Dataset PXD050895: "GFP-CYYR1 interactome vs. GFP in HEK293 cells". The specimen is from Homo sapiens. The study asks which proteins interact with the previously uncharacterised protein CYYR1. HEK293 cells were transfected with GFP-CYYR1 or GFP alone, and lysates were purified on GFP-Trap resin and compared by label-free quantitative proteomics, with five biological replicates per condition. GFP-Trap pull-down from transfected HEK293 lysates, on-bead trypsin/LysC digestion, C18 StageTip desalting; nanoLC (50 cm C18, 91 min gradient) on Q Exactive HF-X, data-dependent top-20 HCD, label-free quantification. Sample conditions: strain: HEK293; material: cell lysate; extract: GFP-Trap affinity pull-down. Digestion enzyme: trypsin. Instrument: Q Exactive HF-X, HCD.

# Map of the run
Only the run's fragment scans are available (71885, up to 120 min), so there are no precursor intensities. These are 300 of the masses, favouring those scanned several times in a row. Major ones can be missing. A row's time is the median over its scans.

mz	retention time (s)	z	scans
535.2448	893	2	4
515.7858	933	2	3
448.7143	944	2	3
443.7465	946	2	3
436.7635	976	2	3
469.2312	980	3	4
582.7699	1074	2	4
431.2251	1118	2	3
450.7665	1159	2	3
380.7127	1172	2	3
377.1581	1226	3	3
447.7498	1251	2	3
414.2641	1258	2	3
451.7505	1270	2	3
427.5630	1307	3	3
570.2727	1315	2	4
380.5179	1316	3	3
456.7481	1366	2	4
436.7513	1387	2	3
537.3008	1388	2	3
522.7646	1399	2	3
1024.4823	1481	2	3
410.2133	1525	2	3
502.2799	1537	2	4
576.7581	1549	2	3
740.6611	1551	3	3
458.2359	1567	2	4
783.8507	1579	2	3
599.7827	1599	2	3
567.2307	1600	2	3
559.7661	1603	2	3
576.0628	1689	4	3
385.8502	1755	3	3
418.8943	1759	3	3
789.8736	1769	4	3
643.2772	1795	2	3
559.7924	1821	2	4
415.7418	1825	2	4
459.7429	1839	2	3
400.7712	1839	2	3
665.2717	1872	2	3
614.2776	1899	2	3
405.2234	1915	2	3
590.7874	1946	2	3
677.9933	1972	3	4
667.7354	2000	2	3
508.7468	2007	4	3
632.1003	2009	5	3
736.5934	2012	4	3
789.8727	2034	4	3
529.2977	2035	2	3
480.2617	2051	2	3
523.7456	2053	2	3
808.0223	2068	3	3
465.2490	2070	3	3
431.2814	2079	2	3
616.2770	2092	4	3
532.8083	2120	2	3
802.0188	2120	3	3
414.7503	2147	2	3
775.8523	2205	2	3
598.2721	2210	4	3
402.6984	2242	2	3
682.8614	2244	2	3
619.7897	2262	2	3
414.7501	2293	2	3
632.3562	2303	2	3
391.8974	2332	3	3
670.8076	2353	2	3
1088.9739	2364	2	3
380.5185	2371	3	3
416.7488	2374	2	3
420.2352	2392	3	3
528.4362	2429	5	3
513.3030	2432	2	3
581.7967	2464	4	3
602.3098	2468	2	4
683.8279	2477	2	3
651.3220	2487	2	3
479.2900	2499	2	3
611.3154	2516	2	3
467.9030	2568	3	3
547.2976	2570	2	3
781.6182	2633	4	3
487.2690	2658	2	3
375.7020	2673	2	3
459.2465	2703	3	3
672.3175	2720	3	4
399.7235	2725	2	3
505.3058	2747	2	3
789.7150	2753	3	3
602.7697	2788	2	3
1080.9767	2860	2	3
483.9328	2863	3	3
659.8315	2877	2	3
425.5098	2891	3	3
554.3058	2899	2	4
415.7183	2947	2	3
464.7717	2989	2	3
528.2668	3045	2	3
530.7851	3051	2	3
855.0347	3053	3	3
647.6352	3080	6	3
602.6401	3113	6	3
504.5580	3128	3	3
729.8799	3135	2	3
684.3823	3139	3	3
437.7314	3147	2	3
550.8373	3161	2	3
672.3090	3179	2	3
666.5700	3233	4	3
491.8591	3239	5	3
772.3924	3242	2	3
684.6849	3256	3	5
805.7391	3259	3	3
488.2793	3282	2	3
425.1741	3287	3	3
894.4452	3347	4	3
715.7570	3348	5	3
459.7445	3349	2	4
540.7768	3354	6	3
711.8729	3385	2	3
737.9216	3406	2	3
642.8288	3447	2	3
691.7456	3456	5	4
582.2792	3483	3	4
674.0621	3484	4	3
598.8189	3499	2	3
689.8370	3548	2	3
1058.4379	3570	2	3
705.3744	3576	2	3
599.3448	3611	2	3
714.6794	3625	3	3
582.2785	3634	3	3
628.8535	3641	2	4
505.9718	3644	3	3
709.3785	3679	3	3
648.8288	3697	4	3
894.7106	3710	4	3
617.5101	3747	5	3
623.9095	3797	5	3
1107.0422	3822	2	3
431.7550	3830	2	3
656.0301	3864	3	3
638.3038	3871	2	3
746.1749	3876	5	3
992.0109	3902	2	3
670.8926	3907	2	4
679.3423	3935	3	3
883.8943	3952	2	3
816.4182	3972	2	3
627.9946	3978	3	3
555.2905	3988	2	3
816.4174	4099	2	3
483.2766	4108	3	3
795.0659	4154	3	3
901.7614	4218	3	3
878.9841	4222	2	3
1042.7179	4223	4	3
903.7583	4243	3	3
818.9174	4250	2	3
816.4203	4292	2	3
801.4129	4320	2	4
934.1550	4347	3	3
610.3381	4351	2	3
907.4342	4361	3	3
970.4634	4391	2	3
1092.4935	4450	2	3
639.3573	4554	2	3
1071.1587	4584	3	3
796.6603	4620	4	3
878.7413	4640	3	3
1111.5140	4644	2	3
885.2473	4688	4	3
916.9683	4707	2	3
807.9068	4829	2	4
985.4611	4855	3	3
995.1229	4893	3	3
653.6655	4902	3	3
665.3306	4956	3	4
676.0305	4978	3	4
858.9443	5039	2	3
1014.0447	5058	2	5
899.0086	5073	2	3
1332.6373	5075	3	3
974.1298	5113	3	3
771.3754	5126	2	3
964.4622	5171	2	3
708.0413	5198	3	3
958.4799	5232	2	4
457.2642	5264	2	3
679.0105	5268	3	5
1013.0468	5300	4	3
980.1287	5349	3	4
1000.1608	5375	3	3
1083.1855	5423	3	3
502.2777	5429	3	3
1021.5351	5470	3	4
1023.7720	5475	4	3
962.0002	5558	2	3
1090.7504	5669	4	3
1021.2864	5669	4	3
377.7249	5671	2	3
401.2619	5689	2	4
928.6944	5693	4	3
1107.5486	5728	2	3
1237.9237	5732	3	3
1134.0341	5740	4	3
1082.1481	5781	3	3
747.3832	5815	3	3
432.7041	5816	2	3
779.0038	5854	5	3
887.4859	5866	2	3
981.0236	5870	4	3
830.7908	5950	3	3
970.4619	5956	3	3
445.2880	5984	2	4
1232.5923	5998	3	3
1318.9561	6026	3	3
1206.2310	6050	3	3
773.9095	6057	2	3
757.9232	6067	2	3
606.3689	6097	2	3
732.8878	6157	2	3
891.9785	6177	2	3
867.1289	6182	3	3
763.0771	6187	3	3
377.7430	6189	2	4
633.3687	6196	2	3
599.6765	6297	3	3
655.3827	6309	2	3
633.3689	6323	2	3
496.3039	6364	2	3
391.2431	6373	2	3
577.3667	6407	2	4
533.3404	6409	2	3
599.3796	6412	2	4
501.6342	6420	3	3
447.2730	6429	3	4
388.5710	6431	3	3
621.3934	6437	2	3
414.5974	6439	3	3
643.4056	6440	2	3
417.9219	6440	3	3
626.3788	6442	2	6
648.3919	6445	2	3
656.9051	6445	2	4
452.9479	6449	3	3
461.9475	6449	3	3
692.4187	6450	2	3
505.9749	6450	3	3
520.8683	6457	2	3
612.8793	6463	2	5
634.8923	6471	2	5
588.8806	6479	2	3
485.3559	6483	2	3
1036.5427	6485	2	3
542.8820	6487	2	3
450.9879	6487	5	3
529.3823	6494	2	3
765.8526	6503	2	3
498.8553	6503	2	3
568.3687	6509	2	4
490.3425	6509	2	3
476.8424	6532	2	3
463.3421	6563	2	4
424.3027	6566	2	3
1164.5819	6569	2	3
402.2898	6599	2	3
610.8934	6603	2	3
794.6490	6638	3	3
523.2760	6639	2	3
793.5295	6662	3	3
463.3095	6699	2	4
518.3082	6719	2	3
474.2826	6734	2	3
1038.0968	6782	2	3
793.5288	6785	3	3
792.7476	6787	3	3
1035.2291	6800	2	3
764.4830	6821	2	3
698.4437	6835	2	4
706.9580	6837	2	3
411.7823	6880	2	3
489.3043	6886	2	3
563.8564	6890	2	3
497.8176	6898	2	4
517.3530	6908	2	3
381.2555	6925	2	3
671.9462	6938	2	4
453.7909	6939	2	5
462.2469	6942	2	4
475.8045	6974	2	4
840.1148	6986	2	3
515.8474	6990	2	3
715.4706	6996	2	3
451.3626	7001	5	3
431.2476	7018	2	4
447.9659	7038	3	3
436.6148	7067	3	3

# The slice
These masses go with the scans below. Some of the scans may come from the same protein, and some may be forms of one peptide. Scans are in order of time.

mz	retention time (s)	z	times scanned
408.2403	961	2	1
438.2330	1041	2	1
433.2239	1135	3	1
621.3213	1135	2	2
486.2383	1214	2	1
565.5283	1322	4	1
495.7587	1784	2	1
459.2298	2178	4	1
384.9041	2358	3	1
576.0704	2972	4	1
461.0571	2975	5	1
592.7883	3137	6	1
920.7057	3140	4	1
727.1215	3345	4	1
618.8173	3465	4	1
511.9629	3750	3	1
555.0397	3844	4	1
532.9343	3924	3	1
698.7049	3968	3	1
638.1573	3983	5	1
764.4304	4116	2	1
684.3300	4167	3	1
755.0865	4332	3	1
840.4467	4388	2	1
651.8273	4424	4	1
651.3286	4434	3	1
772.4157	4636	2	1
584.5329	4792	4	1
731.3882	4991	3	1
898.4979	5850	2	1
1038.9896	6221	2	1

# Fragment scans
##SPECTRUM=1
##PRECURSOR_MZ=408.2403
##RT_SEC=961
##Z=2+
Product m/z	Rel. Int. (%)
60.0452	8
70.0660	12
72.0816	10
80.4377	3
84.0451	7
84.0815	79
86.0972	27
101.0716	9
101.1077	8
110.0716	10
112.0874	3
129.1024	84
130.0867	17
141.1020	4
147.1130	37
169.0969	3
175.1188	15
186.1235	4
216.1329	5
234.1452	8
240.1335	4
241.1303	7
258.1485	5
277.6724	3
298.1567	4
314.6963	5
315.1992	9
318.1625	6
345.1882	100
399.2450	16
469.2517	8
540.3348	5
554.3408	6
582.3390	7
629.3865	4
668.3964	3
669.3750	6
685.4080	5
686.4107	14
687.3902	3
Plausible peptides: {"TRPNLSK": "60%", "anything else": "40%"}
Fragment assignments: 60.0452 is immonium S | 70.0660 is immonium P | 84.0815 is immonium K-NH3 | 86.0972 is immonium L/I | 101.1077 is immonium K | 112.0874 is immonium R-NH3 | 129.1024 is y1-H2O | 130.0867 is y1-NH3 | 147.1130 is y1 | 216.1329 is y2-H2O | 234.1452 is y2 | 241.1303 is b2-NH3 | 469.2517 is b4 | 554.3408 is a5 | 582.3390 is b5 | 669.3750 is b6

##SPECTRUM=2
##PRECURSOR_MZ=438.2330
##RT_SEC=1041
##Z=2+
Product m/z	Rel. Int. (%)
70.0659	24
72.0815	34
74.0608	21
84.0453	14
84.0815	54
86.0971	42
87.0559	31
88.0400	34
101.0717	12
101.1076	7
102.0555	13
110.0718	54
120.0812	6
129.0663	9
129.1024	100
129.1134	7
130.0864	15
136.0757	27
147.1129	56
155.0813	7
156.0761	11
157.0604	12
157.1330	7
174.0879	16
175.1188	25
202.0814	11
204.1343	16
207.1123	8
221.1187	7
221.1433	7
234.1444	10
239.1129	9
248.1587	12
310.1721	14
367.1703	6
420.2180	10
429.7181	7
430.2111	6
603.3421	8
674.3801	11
Plausible peptides: {"NSAQNLTK": "99%"}
Fragment assignments: 74.0608 is immonium T | 84.0453 is immonium Q-NH3 | 84.0815 is immonium K-NH3 | 86.0971 is immonium L/I | 87.0559 is a1 | 101.0717 is immonium Q | 101.1076 is immonium K | 129.1024 is y1-H2O | 130.0864 is y1-NH3 | 147.1129 is y1 | 174.0879 is a2 | 202.0814 is b2 | 248.1587 is y2 | 429.7181 is p-NH3^2 | 603.3421 is y5 | 674.3801 is y6

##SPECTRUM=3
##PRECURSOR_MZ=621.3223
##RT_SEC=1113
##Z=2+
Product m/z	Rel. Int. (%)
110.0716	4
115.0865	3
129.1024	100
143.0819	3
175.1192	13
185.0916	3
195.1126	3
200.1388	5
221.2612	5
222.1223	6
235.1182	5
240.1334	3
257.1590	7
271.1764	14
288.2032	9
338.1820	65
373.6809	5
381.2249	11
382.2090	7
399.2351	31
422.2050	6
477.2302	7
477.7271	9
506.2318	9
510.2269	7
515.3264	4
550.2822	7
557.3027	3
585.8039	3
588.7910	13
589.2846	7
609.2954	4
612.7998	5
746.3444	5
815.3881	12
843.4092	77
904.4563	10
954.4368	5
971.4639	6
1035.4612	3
Plausible peptides: {"AAKQPHVGDYR": "99%"}
Fragment assignments: 110.0716 is immonium H | 115.0865 is a2 | 143.0819 is b2 | 175.1192 is y1 | 200.1388 is int. AK | 235.1182 is int. PH | 240.1334 is b5-NH3^2 | 257.1590 is int. KQ | 271.1764 is b3 | 338.1820 is y2 | 373.6809 is y6^2 | 381.2249 is b4-H2O | 382.2090 is b4-NH3 | 399.2351 is b4 | 422.2050 is y7^2 | 477.2302 is y8-H2O^2 | 477.7271 is y8-NH3^2 | 506.2318 is int. PHVGD | 510.2269 is y4 | 550.2822 is y9^2 | 585.8039 is y10^2 | 609.2954 is y5 | 612.7998 is p-NH3^2 | 746.3444 is y6 | 843.4092 is y7 | 904.4563 is b9 | 954.4368 is y8-NH3 | 971.4639 is y8

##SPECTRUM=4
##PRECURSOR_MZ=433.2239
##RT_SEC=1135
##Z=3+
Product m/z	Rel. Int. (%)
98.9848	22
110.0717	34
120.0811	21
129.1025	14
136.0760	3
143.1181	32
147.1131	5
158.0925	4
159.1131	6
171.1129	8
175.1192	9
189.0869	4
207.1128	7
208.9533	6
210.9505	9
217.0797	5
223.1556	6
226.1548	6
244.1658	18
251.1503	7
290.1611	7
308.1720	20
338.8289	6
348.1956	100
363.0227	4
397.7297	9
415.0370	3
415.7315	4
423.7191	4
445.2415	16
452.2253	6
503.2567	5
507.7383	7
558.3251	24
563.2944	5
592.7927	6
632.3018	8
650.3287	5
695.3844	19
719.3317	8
Plausible peptides: {"LGIHEDSTNRR": "60%", "anything else": "40%"}
Fragment assignments: 110.0717 is immonium H | 143.1181 is a2 | 158.0925 is y1-NH3 | 171.1129 is b2 | 175.1192 is y1 | 308.1720 is y5-H2O^2 | 338.8289 is y8^3 | 507.7383 is y8^2 | 592.7927 is y10^2

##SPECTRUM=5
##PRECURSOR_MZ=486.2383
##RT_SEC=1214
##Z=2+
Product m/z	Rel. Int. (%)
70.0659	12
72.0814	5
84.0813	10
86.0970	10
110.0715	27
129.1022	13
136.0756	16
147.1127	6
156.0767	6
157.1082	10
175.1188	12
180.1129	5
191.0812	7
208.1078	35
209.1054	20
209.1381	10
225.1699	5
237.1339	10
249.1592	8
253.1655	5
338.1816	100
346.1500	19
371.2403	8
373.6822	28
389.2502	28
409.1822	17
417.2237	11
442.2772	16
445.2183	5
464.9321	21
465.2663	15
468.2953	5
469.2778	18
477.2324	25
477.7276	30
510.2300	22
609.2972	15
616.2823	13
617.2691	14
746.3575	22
Against scan 3, the neutral mass is about 270.17 Da lighter. The peaks in common include scan 3's y1, y2, y4, y5, y6 and y6^2.
Plausible peptides: {"QPHVGDYR": "99%"}
Fragment assignments: 70.0659 is immonium P | 72.0814 is immonium V | 110.0715 is immonium H | 136.0756 is immonium Y | 157.1082 is y1-H2O | 175.1188 is y1 | 208.1078 is b2-H2O | 209.1381 is int. HV-CO | 237.1339 is int. HV | 338.1816 is y2 | 346.1500 is b3-NH3 | 373.6822 is y6^2 | 409.1822 is int. HVGD | 445.2183 is b4-NH3 | 477.2324 is p-H2O^2 | 477.7276 is p-NH3^2 | 510.2300 is y4 | 609.2972 is y5 | 616.2823 is b6-H2O | 617.2691 is b6-NH3 | 746.3575 is y6

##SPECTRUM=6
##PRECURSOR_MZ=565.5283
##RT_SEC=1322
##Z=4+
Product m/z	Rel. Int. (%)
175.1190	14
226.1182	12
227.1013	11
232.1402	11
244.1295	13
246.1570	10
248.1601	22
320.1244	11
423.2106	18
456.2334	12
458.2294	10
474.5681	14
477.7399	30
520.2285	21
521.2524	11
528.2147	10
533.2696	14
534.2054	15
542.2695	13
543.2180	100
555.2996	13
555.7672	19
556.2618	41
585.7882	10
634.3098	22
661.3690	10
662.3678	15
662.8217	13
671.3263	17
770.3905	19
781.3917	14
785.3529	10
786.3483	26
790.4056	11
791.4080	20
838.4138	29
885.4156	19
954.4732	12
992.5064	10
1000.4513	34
Plausible peptides: {"AGAGR(me)GAPEGPGPSGGAQGGSIHSGR": "35%", "anything else": "65%"}
Fragment assignments: 175.1190 is y1 | 226.1182 is int. GAP | 232.1402 is y2 | 423.2106 is y14^3 | 456.2334 is y4 | 474.5681 is y16^3 | 533.2696 is y12-H2O^2 | 542.2695 is y12^2 | 555.2996 is b7 | 585.7882 is y13^2 | 634.3098 is y14^2 | 662.8217 is y15^2 | 770.3905 is y8 | 781.3917 is b9 | 838.4138 is b10

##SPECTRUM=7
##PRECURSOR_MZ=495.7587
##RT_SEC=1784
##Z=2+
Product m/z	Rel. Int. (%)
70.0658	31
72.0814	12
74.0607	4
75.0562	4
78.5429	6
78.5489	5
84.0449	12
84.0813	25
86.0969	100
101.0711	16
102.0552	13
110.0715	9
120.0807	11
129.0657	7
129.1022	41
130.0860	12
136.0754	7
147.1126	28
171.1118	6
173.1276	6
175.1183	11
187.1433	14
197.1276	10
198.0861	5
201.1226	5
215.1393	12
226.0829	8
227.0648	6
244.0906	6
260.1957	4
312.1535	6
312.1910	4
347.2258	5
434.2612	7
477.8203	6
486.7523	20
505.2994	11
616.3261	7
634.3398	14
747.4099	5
Plausible peptides: {"QDIEASSLK": "99%"}
Fragment assignments: 84.0449 is immonium E-H2O | 84.0813 is immonium K-NH3 | 86.0969 is immonium L/I | 101.0711 is a1 | 102.0552 is immonium E | 129.1022 is y1-H2O | 130.0860 is y1-NH3 | 147.1126 is y1 | 173.1276 is int. SL-CO | 201.1226 is int. SL | 226.0829 is b2-H2O | 227.0648 is b2-NH3 | 244.0906 is b2 | 260.1957 is y2 | 347.2258 is y3 | 434.2612 is y4 | 486.7523 is p-H2O^2 | 505.2994 is y5 | 616.3261 is y6-H2O | 634.3398 is y6 | 747.4099 is y7

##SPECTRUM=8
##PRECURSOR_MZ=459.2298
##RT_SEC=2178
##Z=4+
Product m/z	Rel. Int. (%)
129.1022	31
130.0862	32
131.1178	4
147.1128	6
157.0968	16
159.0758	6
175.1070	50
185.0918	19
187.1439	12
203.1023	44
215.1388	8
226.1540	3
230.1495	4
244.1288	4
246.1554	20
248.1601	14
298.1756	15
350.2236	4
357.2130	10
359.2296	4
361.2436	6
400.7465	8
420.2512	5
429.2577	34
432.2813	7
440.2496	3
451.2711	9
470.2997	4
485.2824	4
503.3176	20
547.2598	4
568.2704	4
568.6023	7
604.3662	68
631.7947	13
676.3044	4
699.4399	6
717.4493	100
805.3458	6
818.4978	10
Plausible peptides: {"IQAMKPMTKEEWDAR": "90%"}
Fragment assignments: 246.1554 is y2 | 547.2598 is y4 | 631.7947 is y10^2 | 676.3044 is y5 | 805.3458 is y6

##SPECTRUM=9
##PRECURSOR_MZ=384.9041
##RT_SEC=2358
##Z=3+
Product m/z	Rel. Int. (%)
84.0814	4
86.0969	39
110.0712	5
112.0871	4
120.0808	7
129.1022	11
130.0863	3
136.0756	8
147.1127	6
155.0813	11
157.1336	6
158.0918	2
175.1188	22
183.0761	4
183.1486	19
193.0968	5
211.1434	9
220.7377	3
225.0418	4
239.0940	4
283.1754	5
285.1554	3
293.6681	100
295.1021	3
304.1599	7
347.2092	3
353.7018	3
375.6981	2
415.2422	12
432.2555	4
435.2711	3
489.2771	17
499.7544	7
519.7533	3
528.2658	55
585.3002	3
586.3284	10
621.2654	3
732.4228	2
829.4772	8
Plausible peptides: {"LPLPTDKIQK": "90%"}
Fragment assignments: 84.0814 is immonium K-NH3 | 86.0969 is immonium L/I | 129.1022 is y1-H2O | 130.0863 is y1-NH3 | 147.1127 is y1 | 183.1486 is a2 | 211.1434 is b2 | 347.2092 is y9^3 | 415.2422 is y7^2 | 732.4228 is y6 | 829.4772 is y7

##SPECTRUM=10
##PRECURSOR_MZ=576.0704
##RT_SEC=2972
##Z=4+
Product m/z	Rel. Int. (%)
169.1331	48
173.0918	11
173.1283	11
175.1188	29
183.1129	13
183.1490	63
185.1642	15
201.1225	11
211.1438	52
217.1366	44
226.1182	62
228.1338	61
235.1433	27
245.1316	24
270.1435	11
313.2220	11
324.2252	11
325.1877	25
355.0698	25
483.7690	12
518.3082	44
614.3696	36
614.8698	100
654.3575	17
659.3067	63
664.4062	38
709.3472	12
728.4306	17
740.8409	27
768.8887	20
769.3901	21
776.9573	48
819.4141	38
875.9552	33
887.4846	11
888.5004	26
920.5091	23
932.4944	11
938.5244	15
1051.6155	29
Plausible peptides: {"AGVLPLLTGAITHHGHHTDVVR": "90%"}
Fragment assignments: 175.1188 is y1 | 228.1338 is b3 | 654.3575 is y18^3 | 768.8887 is y14^2 | 769.3901 is y14^2 isotope | 819.4141 is y15^2 | 875.9552 is y16^2 | 932.4944 is y17^2

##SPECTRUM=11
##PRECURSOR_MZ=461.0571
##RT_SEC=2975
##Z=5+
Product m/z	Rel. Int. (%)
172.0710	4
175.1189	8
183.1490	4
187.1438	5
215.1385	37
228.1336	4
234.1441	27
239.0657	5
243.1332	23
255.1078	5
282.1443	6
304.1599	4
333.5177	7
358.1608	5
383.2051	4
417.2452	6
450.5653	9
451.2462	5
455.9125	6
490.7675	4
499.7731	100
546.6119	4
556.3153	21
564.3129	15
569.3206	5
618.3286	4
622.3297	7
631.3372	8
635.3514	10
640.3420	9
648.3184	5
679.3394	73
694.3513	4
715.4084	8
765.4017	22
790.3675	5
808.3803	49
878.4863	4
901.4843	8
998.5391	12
Plausible peptides: {"AGVLPLLTGAITHHGHHTDVVR": "60%", "anything else": "40%"}
Fragment assignments: 175.1189 is y1 | 228.1336 is b3 | 546.6119 is y15^3 | 648.3184 is y11^2

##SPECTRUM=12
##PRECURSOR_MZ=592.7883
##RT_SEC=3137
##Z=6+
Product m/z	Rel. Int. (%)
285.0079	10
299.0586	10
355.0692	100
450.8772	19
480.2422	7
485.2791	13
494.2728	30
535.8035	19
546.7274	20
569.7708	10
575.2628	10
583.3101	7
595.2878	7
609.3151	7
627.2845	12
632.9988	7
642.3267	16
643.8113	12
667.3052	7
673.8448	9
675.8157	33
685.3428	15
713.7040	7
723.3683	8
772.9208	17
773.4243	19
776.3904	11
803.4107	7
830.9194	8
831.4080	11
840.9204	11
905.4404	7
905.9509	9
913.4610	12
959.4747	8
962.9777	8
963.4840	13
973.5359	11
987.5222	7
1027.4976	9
Plausible peptides: {"PFSNSHNALKLRFPAEDEFPDLSAHNNHM(ox)AK with an M+1 precursor": "60%", "anything else": "40%"}
Fragment assignments: 450.8772 is y12^3 | 569.7708 is y10^2 | 595.2878 is y11-CH4SO^2 | 627.2845 is y11^2 | 642.3267 is b17^3 | 643.8113 is y12-CH4SO^2 | 667.3052 is y12-NH3^2 | 675.8157 is y12^2 | 685.3428 is b18^3 | 962.9777 is b17^2 | 963.4840 is b17^2 isotope | 1027.4976 is b18^2

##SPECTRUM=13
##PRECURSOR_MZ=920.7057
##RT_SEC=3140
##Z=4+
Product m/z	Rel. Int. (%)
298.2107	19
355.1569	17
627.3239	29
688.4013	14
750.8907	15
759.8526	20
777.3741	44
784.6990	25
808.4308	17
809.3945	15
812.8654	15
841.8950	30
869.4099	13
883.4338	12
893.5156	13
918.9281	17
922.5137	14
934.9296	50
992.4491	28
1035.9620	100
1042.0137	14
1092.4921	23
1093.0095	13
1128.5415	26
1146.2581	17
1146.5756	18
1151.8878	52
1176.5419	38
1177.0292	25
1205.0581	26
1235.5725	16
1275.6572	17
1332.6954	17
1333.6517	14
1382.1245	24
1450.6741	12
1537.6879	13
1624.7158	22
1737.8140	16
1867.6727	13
Plausible peptides: {"LIAASSRPNQASSEGQFVVLSSSQSEESDLGEGGKK": "90%"}
Fragment assignments: 298.2107 is b3 | 688.4013 is y7 | 812.8654 is y16^2 | 869.4099 is y17^2 | 918.9281 is y18^2 | 1042.0137 is y20^2 | 1151.8878 is y34^3 | 1235.5725 is y12 | 1450.6741 is y14 | 1537.6879 is y15 | 1624.7158 is y16 | 1737.8140 is y17

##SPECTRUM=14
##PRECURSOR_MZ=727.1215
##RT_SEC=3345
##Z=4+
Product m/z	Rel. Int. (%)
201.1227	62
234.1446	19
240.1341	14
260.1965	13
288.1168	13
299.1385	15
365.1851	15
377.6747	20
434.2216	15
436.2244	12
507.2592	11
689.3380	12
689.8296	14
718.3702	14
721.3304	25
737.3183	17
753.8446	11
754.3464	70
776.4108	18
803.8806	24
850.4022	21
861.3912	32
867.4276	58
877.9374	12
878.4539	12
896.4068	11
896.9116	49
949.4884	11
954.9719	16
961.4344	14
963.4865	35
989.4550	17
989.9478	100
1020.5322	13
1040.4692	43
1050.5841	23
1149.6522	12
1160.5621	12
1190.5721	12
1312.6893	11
Plausible peptides: {"NPQREEIIGNGEQQYVYLKDGDVIK": "90%"}
Fragment assignments: 260.1965 is y2 | 377.6747 is b6^2 | 434.2216 is b7^2 | 737.3183 is b6-NH3 | 754.3464 is b6 | 776.4108 is y13-NH3^2 | 850.4022 is b7-NH3 | 867.4276 is b7 | 877.9374 is y15^2 | 954.9719 is y17-NH3^2 | 963.4865 is y17^2 | 1050.5841 is y9 | 1149.6522 is y10 | 1190.5721 is b11-H2O | 1312.6893 is y11

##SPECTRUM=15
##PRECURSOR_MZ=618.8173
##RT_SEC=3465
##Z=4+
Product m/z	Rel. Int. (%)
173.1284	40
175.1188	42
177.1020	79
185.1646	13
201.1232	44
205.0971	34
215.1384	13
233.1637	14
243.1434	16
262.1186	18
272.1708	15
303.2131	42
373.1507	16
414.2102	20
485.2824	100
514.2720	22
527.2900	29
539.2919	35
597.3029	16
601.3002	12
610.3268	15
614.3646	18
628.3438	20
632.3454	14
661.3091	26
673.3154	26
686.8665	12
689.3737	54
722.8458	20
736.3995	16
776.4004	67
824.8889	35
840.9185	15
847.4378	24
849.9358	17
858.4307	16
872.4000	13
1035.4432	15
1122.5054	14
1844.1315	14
Plausible peptides: {"RAGELTEDEVERVITIM(ox)QNPR": "99%"}
Fragment assignments: 175.1188 is y1 | 272.1708 is y2 | 414.2102 is b4 | 514.2720 is y4 | 527.2900 is b5 | 610.3268 is b6-H2O | 628.3438 is b6 | 661.3091 is y5 | 686.8665 is y11^2 | 736.3995 is y12^2 | 840.9185 is b15-H2O^2 | 849.9358 is b15^2 | 858.4307 is y14^2 | 872.4000 is b8

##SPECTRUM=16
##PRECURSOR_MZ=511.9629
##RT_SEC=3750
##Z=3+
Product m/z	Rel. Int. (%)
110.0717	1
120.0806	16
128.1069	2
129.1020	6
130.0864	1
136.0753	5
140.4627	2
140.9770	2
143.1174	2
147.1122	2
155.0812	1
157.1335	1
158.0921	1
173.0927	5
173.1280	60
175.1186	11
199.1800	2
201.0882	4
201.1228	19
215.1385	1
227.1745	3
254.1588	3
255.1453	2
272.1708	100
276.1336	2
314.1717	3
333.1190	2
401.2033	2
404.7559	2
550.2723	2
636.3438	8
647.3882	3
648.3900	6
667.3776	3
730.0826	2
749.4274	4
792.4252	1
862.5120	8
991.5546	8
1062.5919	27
Plausible peptides: {"SLAELLPRPAVDPR": "70%", "anything else": "30%"}
Fragment assignments: 158.0921 is y1-NH3 | 173.0927 is int. AE-CO | 173.1280 is a2 | 175.1186 is y1 | 199.1800 is int. LL-CO | 201.0882 is int. AE | 201.1228 is b2 | 227.1745 is int. LL | 254.1588 is y2-H2O | 255.1453 is y2-NH3 | 272.1708 is y2 | 314.1717 is int. LAE | 401.2033 is b4 | 636.3438 is y6-H2O | 667.3776 is y12^2 | 862.5120 is b8-H2O

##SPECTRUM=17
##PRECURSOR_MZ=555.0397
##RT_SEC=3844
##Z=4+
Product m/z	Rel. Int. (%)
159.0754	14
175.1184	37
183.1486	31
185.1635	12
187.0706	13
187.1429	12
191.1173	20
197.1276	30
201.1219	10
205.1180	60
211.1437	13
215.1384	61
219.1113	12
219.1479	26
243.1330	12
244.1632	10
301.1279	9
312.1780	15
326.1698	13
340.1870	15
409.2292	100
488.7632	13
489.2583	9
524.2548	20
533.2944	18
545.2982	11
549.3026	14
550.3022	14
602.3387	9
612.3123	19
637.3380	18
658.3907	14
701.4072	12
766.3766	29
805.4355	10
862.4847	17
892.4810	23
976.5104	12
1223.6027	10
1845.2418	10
Plausible peptides: {"ELTALLHHYYPIEIDPHR": "90%"}
Fragment assignments: 175.1184 is y1 | 183.1486 is int. PI-CO | 205.1180 is y3^2 | 211.1437 is int. PI | 215.1384 is a2 | 243.1330 is b2 | 301.1279 is int. HY | 312.1780 is y2 | 326.1698 is b3-H2O | 340.1870 is int. PIE | 409.2292 is y3 | 488.7632 is y8^2 | 524.2548 is y4 | 612.3123 is b10-H2O^2 | 637.3380 is y5 | 766.3766 is y6 | 976.5104 is y8

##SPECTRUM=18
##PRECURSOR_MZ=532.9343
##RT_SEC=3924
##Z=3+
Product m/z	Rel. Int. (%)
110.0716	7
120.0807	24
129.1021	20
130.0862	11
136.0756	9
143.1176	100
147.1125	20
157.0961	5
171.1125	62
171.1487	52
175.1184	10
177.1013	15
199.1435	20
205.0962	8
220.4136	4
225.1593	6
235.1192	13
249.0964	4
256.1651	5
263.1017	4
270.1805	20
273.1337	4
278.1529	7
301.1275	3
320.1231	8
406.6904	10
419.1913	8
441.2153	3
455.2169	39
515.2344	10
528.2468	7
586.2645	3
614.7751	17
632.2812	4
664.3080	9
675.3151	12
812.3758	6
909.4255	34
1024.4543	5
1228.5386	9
Plausible peptides: {"AVVVGFDPHFSYMK": "99%"}
Fragment assignments: 110.0716 is immonium H | 120.0807 is immonium F | 129.1021 is y1-H2O | 130.0862 is y1-NH3 | 136.0756 is immonium Y | 143.1176 is a2 | 147.1125 is y1 | 157.0961 is int. VG | 171.1125 is b2 | 171.1487 is int. VV-CO | 177.1013 is int. GF-CO | 199.1435 is int. VV | 205.0962 is int. GF | 235.1192 is int. PH | 256.1651 is int. VVG | 263.1017 is int. FD | 270.1805 is b3 | 278.1529 is y2 | 320.1231 is int. GFD | 406.6904 is y6^2 | 419.1913 is int. VGFD | 441.2153 is y3 | 455.2169 is y7^2 | 528.2468 is y4 | 586.2645 is y9^2 | 614.7751 is y10^2 | 632.2812 is int. PHFSY | 664.3080 is y11^2 | 675.3151 is y5 | 812.3758 is y6 | 909.4255 is y7 | 1024.4543 is y8 | 1228.5386 is y10

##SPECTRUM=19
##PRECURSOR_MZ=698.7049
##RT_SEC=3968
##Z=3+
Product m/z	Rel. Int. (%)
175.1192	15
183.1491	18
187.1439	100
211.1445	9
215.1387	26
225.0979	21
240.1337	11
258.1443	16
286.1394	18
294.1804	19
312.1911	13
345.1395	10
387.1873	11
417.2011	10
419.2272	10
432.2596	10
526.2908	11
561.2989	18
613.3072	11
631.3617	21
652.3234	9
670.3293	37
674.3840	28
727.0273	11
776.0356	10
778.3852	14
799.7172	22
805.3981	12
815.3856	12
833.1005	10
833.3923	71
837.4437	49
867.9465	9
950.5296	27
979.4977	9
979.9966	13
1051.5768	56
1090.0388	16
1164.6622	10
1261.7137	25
Plausible peptides: {"HSQFIGYPITLYLEKER": "50%", "HSQFLGYPITLYLEKER": "50%"}
I/L variants: identical fragment masses.
Fragment assignments for the first candidate: 175.1192 is y1 | 183.1491 is int. PI-CO | 187.1439 is int. IT-CO | 211.1445 is int. PI | 215.1387 is int. IT | 225.0979 is b2 | 240.1337 is int. EK-H2O | 258.1443 is int. EK | 294.1804 is int. PIT-H2O | 312.1911 is int. PIT | 387.1873 is int. EKE | 417.2011 is b7^2 | 419.2272 is y6^2 | 432.2596 is y3 | 526.2908 is y8^2 | 561.2989 is y4 | 613.3072 is b5 | 631.3617 is y10^2 | 652.3234 is b6-H2O | 670.3293 is b6 | 674.3840 is y5 | 805.3981 is a7 | 815.3856 is b7-H2O | 833.3923 is b7 | 837.4437 is y6 | 950.5296 is y7 | 1051.5768 is y8 | 1164.6622 is y9 | 1261.7137 is y10

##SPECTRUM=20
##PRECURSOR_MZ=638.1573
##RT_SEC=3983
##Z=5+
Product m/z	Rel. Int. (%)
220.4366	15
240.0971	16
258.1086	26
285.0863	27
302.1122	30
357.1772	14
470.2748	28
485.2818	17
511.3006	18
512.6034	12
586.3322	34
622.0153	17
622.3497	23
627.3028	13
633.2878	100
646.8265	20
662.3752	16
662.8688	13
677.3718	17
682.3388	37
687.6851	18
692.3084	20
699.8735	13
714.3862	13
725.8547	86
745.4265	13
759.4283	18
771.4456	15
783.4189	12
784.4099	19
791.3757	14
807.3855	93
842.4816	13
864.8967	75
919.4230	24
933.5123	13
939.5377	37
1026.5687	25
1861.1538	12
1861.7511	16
Plausible peptides: {"AVKPAVLGTPHSLPHLMNPSISPAFLHLNK": "60%", "anything else": "40%"}
Fragment assignments: 470.2748 is y8^2 | 511.3006 is y4 | 622.0153 is b18^3 | 622.3497 is b18^3 isotope | 662.3752 is y12^2 | 771.4456 is y6 | 842.4816 is y7 | 939.5377 is y8 | 1026.5687 is y9

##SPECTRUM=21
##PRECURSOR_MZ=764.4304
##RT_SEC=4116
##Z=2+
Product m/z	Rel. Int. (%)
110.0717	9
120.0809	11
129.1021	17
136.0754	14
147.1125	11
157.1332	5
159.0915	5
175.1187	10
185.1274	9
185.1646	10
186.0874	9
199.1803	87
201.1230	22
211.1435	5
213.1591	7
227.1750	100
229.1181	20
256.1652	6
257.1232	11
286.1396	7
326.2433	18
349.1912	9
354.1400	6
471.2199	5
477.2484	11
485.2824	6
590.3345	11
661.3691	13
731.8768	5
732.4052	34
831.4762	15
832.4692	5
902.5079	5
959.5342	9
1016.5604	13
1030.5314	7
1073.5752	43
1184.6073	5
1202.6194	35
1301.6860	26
Plausible peptides: {"IIVEGGGAVAALQAMK": "99%"}
Fragment assignments: 129.1021 is y1-H2O | 147.1125 is y1 | 157.1332 is int. AL-CO | 185.1274 is int. AL | 185.1646 is int. IV-CO | 186.0874 is int. GGA | 199.1803 is a2 | 201.1230 is int. VE-CO | 213.1591 is int. IV | 227.1750 is b2 | 229.1181 is int. VE | 256.1652 is int. AAL | 286.1396 is int. VEG | 326.2433 is b3 | 349.1912 is y3 | 477.2484 is y4 | 590.3345 is y5 | 661.3691 is y6 | 732.4052 is y7 | 831.4762 is y8 | 902.5079 is y9 | 959.5342 is y10 | 1016.5604 is y11 | 1073.5752 is y12 | 1184.6073 is y13-H2O | 1202.6194 is y13 | 1301.6860 is y14

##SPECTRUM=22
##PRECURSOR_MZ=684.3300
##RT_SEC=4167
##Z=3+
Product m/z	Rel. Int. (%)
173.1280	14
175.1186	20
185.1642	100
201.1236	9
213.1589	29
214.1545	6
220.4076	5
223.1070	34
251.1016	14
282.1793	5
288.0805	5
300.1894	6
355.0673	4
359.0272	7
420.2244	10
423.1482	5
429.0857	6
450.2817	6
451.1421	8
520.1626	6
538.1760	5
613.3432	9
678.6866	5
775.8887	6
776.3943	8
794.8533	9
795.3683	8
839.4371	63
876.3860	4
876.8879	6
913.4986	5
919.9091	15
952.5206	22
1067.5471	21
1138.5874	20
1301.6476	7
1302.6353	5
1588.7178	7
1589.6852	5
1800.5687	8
Plausible peptides: {"VISYGDDYADLPEYFKR": "99%"}
Fragment assignments: 173.1280 is int. IS-CO | 175.1186 is y1 | 185.1642 is a2 | 201.1236 is int. IS | 213.1589 is b2 | 223.1070 is int. SY-CO | 251.1016 is int. SY | 282.1793 is b3-H2O | 288.0805 is int. GDD | 300.1894 is b3 | 420.2244 is y6^2 | 423.1482 is int. SYGD | 450.2817 is y3 | 451.1421 is int. YGDD | 613.3432 is y4 | 794.8533 is y13^2 | 839.4371 is y6 | 876.3860 is y14^2 | 876.8879 is y14^2 isotope | 919.9091 is y15^2 | 952.5206 is y7 | 1067.5471 is y8 | 1138.5874 is y9 | 1301.6476 is y10 | 1588.7178 is y13

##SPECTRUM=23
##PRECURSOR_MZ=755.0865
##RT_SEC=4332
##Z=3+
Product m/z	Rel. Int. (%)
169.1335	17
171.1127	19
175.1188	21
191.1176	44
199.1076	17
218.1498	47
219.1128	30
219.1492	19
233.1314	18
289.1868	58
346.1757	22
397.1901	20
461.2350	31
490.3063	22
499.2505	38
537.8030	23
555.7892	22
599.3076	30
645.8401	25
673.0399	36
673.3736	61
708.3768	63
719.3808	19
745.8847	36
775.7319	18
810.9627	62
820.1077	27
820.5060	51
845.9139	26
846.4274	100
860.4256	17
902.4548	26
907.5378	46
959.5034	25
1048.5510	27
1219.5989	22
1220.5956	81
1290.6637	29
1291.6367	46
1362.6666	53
Plausible peptides: {"VFPPAMPPPATHLSPALAPVPR": "60%", "anything else": "40%"}
Fragment assignments: 175.1188 is y1 | 219.1492 is a2 | 673.0399 is y20^3 | 673.3736 is y20^3 isotope | 810.9627 is y16^2 | 820.5060 is y8 | 907.5378 is y9

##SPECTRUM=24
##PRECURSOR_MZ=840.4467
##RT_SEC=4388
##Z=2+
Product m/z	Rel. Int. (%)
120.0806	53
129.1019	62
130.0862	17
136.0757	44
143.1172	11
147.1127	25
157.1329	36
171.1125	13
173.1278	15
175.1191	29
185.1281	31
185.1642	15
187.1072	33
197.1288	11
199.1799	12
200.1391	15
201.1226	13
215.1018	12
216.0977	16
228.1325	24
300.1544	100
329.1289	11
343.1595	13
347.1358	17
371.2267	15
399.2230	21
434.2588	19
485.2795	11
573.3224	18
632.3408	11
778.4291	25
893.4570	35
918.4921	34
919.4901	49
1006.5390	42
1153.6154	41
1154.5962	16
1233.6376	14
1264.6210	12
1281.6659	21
Plausible peptides: {"ALDVQFLDSGTVTSVK": "99%"}
Fragment assignments: 120.0806 is immonium F | 129.1019 is y1-H2O | 130.0862 is y1-NH3 | 147.1127 is y1 | 157.1329 is a2 | 173.1278 is int. TV-CO | 185.1281 is b2 | 187.1072 is int. SV | 200.1391 is int. VQ-CO | 201.1226 is int. TV | 215.1018 is int. DV | 228.1325 is int. VQ | 300.1544 is b3 | 343.1595 is int. DVQ | 371.2267 is a4 | 399.2230 is b4 | 434.2588 is y4 | 778.4291 is y8 | 893.4570 is y9 | 1006.5390 is y10 | 1153.6154 is y11 | 1281.6659 is y12

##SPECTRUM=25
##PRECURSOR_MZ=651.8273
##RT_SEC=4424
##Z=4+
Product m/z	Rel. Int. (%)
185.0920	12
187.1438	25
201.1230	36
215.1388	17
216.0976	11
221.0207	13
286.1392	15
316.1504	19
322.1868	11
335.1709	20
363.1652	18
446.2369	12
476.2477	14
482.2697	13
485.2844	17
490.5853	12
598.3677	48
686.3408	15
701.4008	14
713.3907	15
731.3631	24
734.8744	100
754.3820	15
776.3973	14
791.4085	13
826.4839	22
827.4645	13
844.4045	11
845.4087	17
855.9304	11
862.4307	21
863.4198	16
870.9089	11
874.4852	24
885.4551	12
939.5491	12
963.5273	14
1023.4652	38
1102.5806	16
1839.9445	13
Plausible peptides: {"IRSWMGYELPFDRHDWIINR": "90%"}
Fragment assignments: 686.3408 is y10^2 | 701.4008 is y5 | 731.3631 is b6 | 734.8744 is y11^2 | 791.4085 is y12^2 | 855.9304 is y13^2 | 1023.4652 is b8

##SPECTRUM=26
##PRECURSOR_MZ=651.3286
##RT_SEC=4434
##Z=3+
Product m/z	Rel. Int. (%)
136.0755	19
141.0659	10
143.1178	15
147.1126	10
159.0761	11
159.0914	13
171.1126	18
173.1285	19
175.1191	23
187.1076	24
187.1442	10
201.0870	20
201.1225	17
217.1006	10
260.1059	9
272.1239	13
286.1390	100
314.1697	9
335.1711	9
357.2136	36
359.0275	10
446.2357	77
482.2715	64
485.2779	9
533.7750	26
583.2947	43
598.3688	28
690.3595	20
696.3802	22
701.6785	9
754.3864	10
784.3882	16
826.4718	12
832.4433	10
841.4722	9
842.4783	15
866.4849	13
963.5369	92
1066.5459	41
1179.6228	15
Plausible peptides: {"LGDVGMAELCPGLLHPSSR": "99%"}
Fragment assignments: 143.1178 is a2 | 171.1126 is b2 | 175.1191 is y1 | 201.0870 is int. AE | 217.1006 is int. LC | 260.1059 is int. GMA | 272.1239 is int. GDV | 286.1390 is b3 | 314.1697 is int. AEL | 446.2357 is y4 | 482.2715 is y9^2 | 533.7750 is y10^2 | 583.2947 is y5 | 690.3595 is y13^2 | 696.3802 is y6 | 784.3882 is y15^2 | 866.4849 is y8 | 963.5369 is y9 | 1066.5459 is y10 | 1179.6228 is y11

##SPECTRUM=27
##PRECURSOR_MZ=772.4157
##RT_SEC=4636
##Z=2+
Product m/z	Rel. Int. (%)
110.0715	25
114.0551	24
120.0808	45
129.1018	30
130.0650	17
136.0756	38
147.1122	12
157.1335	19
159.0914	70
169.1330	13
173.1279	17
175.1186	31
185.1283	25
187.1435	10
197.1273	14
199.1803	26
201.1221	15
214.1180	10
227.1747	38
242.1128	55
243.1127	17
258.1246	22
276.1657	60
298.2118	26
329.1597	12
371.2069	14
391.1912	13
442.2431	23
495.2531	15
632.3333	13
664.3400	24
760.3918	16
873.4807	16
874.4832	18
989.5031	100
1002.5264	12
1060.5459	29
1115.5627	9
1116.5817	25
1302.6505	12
Plausible peptides: {"ILAWAPVEPSFSAR": "90%"}
Fragment assignments: 120.0808 is immonium F | 159.0914 is immonium W | 175.1186 is y1 | 199.1803 is a2 | 227.1747 is b2 | 298.2118 is b3 | 329.1597 is int. AWA | 371.2069 is int. LAW | 442.2431 is int. LAWA | 495.2531 is y9^2 | 664.3400 is y6 | 989.5031 is y9 | 1060.5459 is y10

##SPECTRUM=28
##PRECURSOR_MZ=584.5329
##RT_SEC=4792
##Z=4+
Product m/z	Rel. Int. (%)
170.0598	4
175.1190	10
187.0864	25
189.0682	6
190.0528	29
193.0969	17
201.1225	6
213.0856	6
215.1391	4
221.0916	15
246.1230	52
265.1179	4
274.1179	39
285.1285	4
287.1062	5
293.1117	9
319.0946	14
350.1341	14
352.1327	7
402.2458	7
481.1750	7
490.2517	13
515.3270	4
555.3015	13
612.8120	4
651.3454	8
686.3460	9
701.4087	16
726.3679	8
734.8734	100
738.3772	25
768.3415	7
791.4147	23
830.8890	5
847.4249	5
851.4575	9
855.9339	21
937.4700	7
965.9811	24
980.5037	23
Compared with scan 25, the neutral mass is about 269.18 Da lighter. Recurring here: that scan's y5, y10^2, y11^2, y12^2 and y13^2.
Plausible peptides: {"SWMGYELPFDRHDWIINR": "99%"}
Fragment assignments: 175.1190 is y1 | 189.0682 is int. MG | 193.0969 is int. GY-CO | 221.0916 is int. GY | 246.1230 is a2 | 265.1179 is int. YE-CO | 274.1179 is b2 | 293.1117 is int. YE | 350.1341 is int. GYE | 352.1327 is int. MGY | 402.2458 is y3 | 481.1750 is int. MGYE | 490.2517 is y11^3 | 515.3270 is y4 | 555.3015 is y8^2 | 612.8120 is y9^2 | 686.3460 is y10^2 | 701.4087 is y5 | 726.3679 is y11-NH3^2 | 734.8734 is y11^2 | 768.3415 is int. PFDRHD | 791.4147 is y12^2 | 847.4249 is y13-NH3^2 | 855.9339 is y13^2 | 937.4700 is y14^2 | 965.9811 is y15^2

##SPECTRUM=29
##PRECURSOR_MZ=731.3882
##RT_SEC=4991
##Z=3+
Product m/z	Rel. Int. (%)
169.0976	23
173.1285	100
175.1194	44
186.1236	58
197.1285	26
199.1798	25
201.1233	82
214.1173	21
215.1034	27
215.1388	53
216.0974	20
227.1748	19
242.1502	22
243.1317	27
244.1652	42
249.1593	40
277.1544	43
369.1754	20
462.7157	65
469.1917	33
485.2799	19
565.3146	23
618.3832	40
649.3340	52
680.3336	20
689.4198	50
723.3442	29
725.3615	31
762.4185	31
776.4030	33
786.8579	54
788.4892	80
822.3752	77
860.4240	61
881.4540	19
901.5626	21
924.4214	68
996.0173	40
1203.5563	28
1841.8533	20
Plausible peptides: {"TVMVGDRLDTDILLGATCGLK with an M+1 precursor": "60%", "anything else": "40%"}
Fragment assignments: 173.1285 is a2 | 201.1233 is b2 | 242.1502 is int. LGA | 649.3340 is y7 | 762.4185 is y8 | 996.0173 is y19^2 | 1203.5563 is b11

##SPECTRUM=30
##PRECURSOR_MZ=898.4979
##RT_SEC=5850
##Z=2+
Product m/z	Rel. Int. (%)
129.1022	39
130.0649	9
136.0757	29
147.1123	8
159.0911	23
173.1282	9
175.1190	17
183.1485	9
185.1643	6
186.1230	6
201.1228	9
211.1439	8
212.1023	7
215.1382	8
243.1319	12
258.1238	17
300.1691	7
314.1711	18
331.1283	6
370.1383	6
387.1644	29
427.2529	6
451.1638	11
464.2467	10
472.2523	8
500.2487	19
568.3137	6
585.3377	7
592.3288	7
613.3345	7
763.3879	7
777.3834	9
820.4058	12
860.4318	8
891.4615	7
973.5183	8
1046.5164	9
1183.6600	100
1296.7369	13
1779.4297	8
Plausible peptides: {"WAELLPLLQQCQVVR": "99%"}
Fragment assignments: 159.0911 is immonium W | 175.1190 is y1 | 183.1485 is int. LP-CO | 211.1439 is int. LP | 215.1382 is int. EL-CO | 243.1319 is int. EL | 258.1238 is b2 | 314.1711 is int. AEL | 387.1644 is b3 | 427.2529 is int. AELL | 472.2523 is a4 | 500.2487 is b4 | 585.3377 is a5 | 592.3288 is y10^2 | 613.3345 is b5 | 860.4318 is y7 | 973.5183 is y8 | 1183.6600 is y10 | 1296.7369 is y11

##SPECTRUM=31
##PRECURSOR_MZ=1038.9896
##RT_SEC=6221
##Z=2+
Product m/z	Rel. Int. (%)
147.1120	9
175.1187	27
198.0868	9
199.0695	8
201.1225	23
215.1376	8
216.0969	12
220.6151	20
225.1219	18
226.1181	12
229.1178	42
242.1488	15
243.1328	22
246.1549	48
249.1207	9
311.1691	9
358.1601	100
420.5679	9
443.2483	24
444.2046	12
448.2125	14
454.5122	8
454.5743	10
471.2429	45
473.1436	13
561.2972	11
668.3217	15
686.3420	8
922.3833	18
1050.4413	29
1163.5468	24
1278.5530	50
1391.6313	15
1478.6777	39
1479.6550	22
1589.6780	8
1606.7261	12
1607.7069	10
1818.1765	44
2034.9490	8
Plausible peptides: {"(ac)-SLDIQSLDIQCEELSDAR": "99%"}
Fragment assignments: 175.1187 is y1 | 198.0868 is int. QS-H2O | 201.1225 is int. SL | 215.1376 is a2 | 216.0969 is int. QS | 225.1219 is b2-H2O | 229.1178 is int. LD | 242.1488 is int. IQ | 243.1328 is b2 | 246.1549 is y2 | 358.1601 is b3 | 443.2483 is a4 | 444.2046 is int. DIQS | 448.2125 is y4 | 471.2429 is b4 | 561.2972 is y5 | 668.3217 is b6-H2O | 686.3420 is b6 | 922.3833 is y8 | 1050.4413 is y9 | 1163.5468 is y10 | 1278.5530 is y11 | 1391.6313 is y12 | 1478.6777 is y13 | 1606.7261 is y14

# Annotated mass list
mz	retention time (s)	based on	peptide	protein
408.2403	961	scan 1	TRPNLSK (uncertain)	-
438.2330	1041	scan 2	NSAQNLTK	ZUP1
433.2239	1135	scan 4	LGIHEDSTNRR (uncertain)	HSP90AB1, if the peptide is right
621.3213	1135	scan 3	AAKQPHVGDYR	PSME1
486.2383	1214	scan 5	QPHVGDYR	PSME1
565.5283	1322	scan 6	AGAGR(me)GAPEGPGPSGGAQGGSIHSGR (only a guess)	SRXN1, if the peptide is right
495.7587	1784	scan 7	QDIEASSLK	ZUP1
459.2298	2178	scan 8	IQAMKPMTKEEWDAR	ARL6IP4
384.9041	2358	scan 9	LPLPTDKIQK	TDRD7
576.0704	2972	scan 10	AGVLPLLTGAITHHGHHTDVVR	ARMC6
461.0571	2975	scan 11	AGVLPLLTGAITHHGHHTDVVR (uncertain)	ARMC6, if the peptide is right
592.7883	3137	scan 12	PFSNSHNALKLRFPAEDEFPDLSAHNNHM(ox)AK with an M+1 precursor (uncertain)	CKB, if the peptide is right
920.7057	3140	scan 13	LIAASSRPNQASSEGQFVVLSSSQSEESDLGEGGKK	APPL1
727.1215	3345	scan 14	NPQREEIIGNGEQQYVYLKDGDVIK	LACTB2
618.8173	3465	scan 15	RAGELTEDEVERVITIM(ox)QNPR	RPS18
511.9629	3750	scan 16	SLAELLPRPAVDPR (uncertain)	ADAT3, if the peptide is right
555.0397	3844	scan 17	ELTALLHHYYPIEIDPHR	NT5C3B
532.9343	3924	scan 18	AVVVGFDPHFSYMK	PGP
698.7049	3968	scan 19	HSQFIGYPITLYLEKER (I or L uncertain)	HSP90AB1 (or a close relative)
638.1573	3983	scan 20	AVKPAVLGTPHSLPHLMNPSISPAFLHLNK (uncertain)	RAVER2, if the peptide is right
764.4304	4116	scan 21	IIVEGGGAVAALQAMK	ARMC6
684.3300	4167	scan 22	VISYGDDYADLPEYFKR	FAM118B
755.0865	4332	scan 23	VFPPAMPPPATHLSPALAPVPR (uncertain)	TRIM9, if the peptide is right
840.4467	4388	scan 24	ALDVQFLDSGTVTSVK	TDRD7
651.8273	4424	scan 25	IRSWMGYELPFDRHDWIINR	HCCS
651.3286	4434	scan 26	LGDVGMAELCPGLLHPSSR	RNH1
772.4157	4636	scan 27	ILAWAPVEPSFSAR	PUS3
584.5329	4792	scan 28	SWMGYELPFDRHDWIINR	HCCS
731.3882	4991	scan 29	TVMVGDRLDTDILLGATCGLK with an M+1 precursor (uncertain)	PGP, if the peptide is right
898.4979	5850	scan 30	WAELLPLLQQCQVVR	RNH1
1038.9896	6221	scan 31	(ac)-SLDIQSLDIQCEELSDAR	RNH1

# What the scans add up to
- Scans 2 and 7: 2 peptides of Zinc finger-containing ubiquitin peptidase 1 (ZUP1, Q96AP4). These scans cover residues 102-109 and 526-534 of its 578 residues.
- Scans 3 and 5: 2 peptides of Proteasome activator complex subunit 1 (PSME1, Q06323). These scans cover residues 188-198 of its 249 residues.
- Scans 9 and 24: 2 peptides of Tudor domain-containing protein 7 (TDRD7, Q8NHU6). These scans cover residues 406-415 and 731-746 of its 1098 residues.
- Scans 10 and 21: 2 peptides of Armadillo repeat-containing protein 6 (ARMC6, Q6NXE6). These scans cover residues 219-240 and 407-422 of its 501 residues. Scan 11 may belong here too.
- Scans 25 and 28: 2 peptides of Holocytochrome c-type synthase (HCCS, P53701). These scans cover residues 198-217 of its 268 residues.
- Scans 26, 30 and 31: 3 peptides of Ribonuclease inhibitor (RNH1, P13489). These scans cover residues 2-34 and 239-257 of its 461 residues.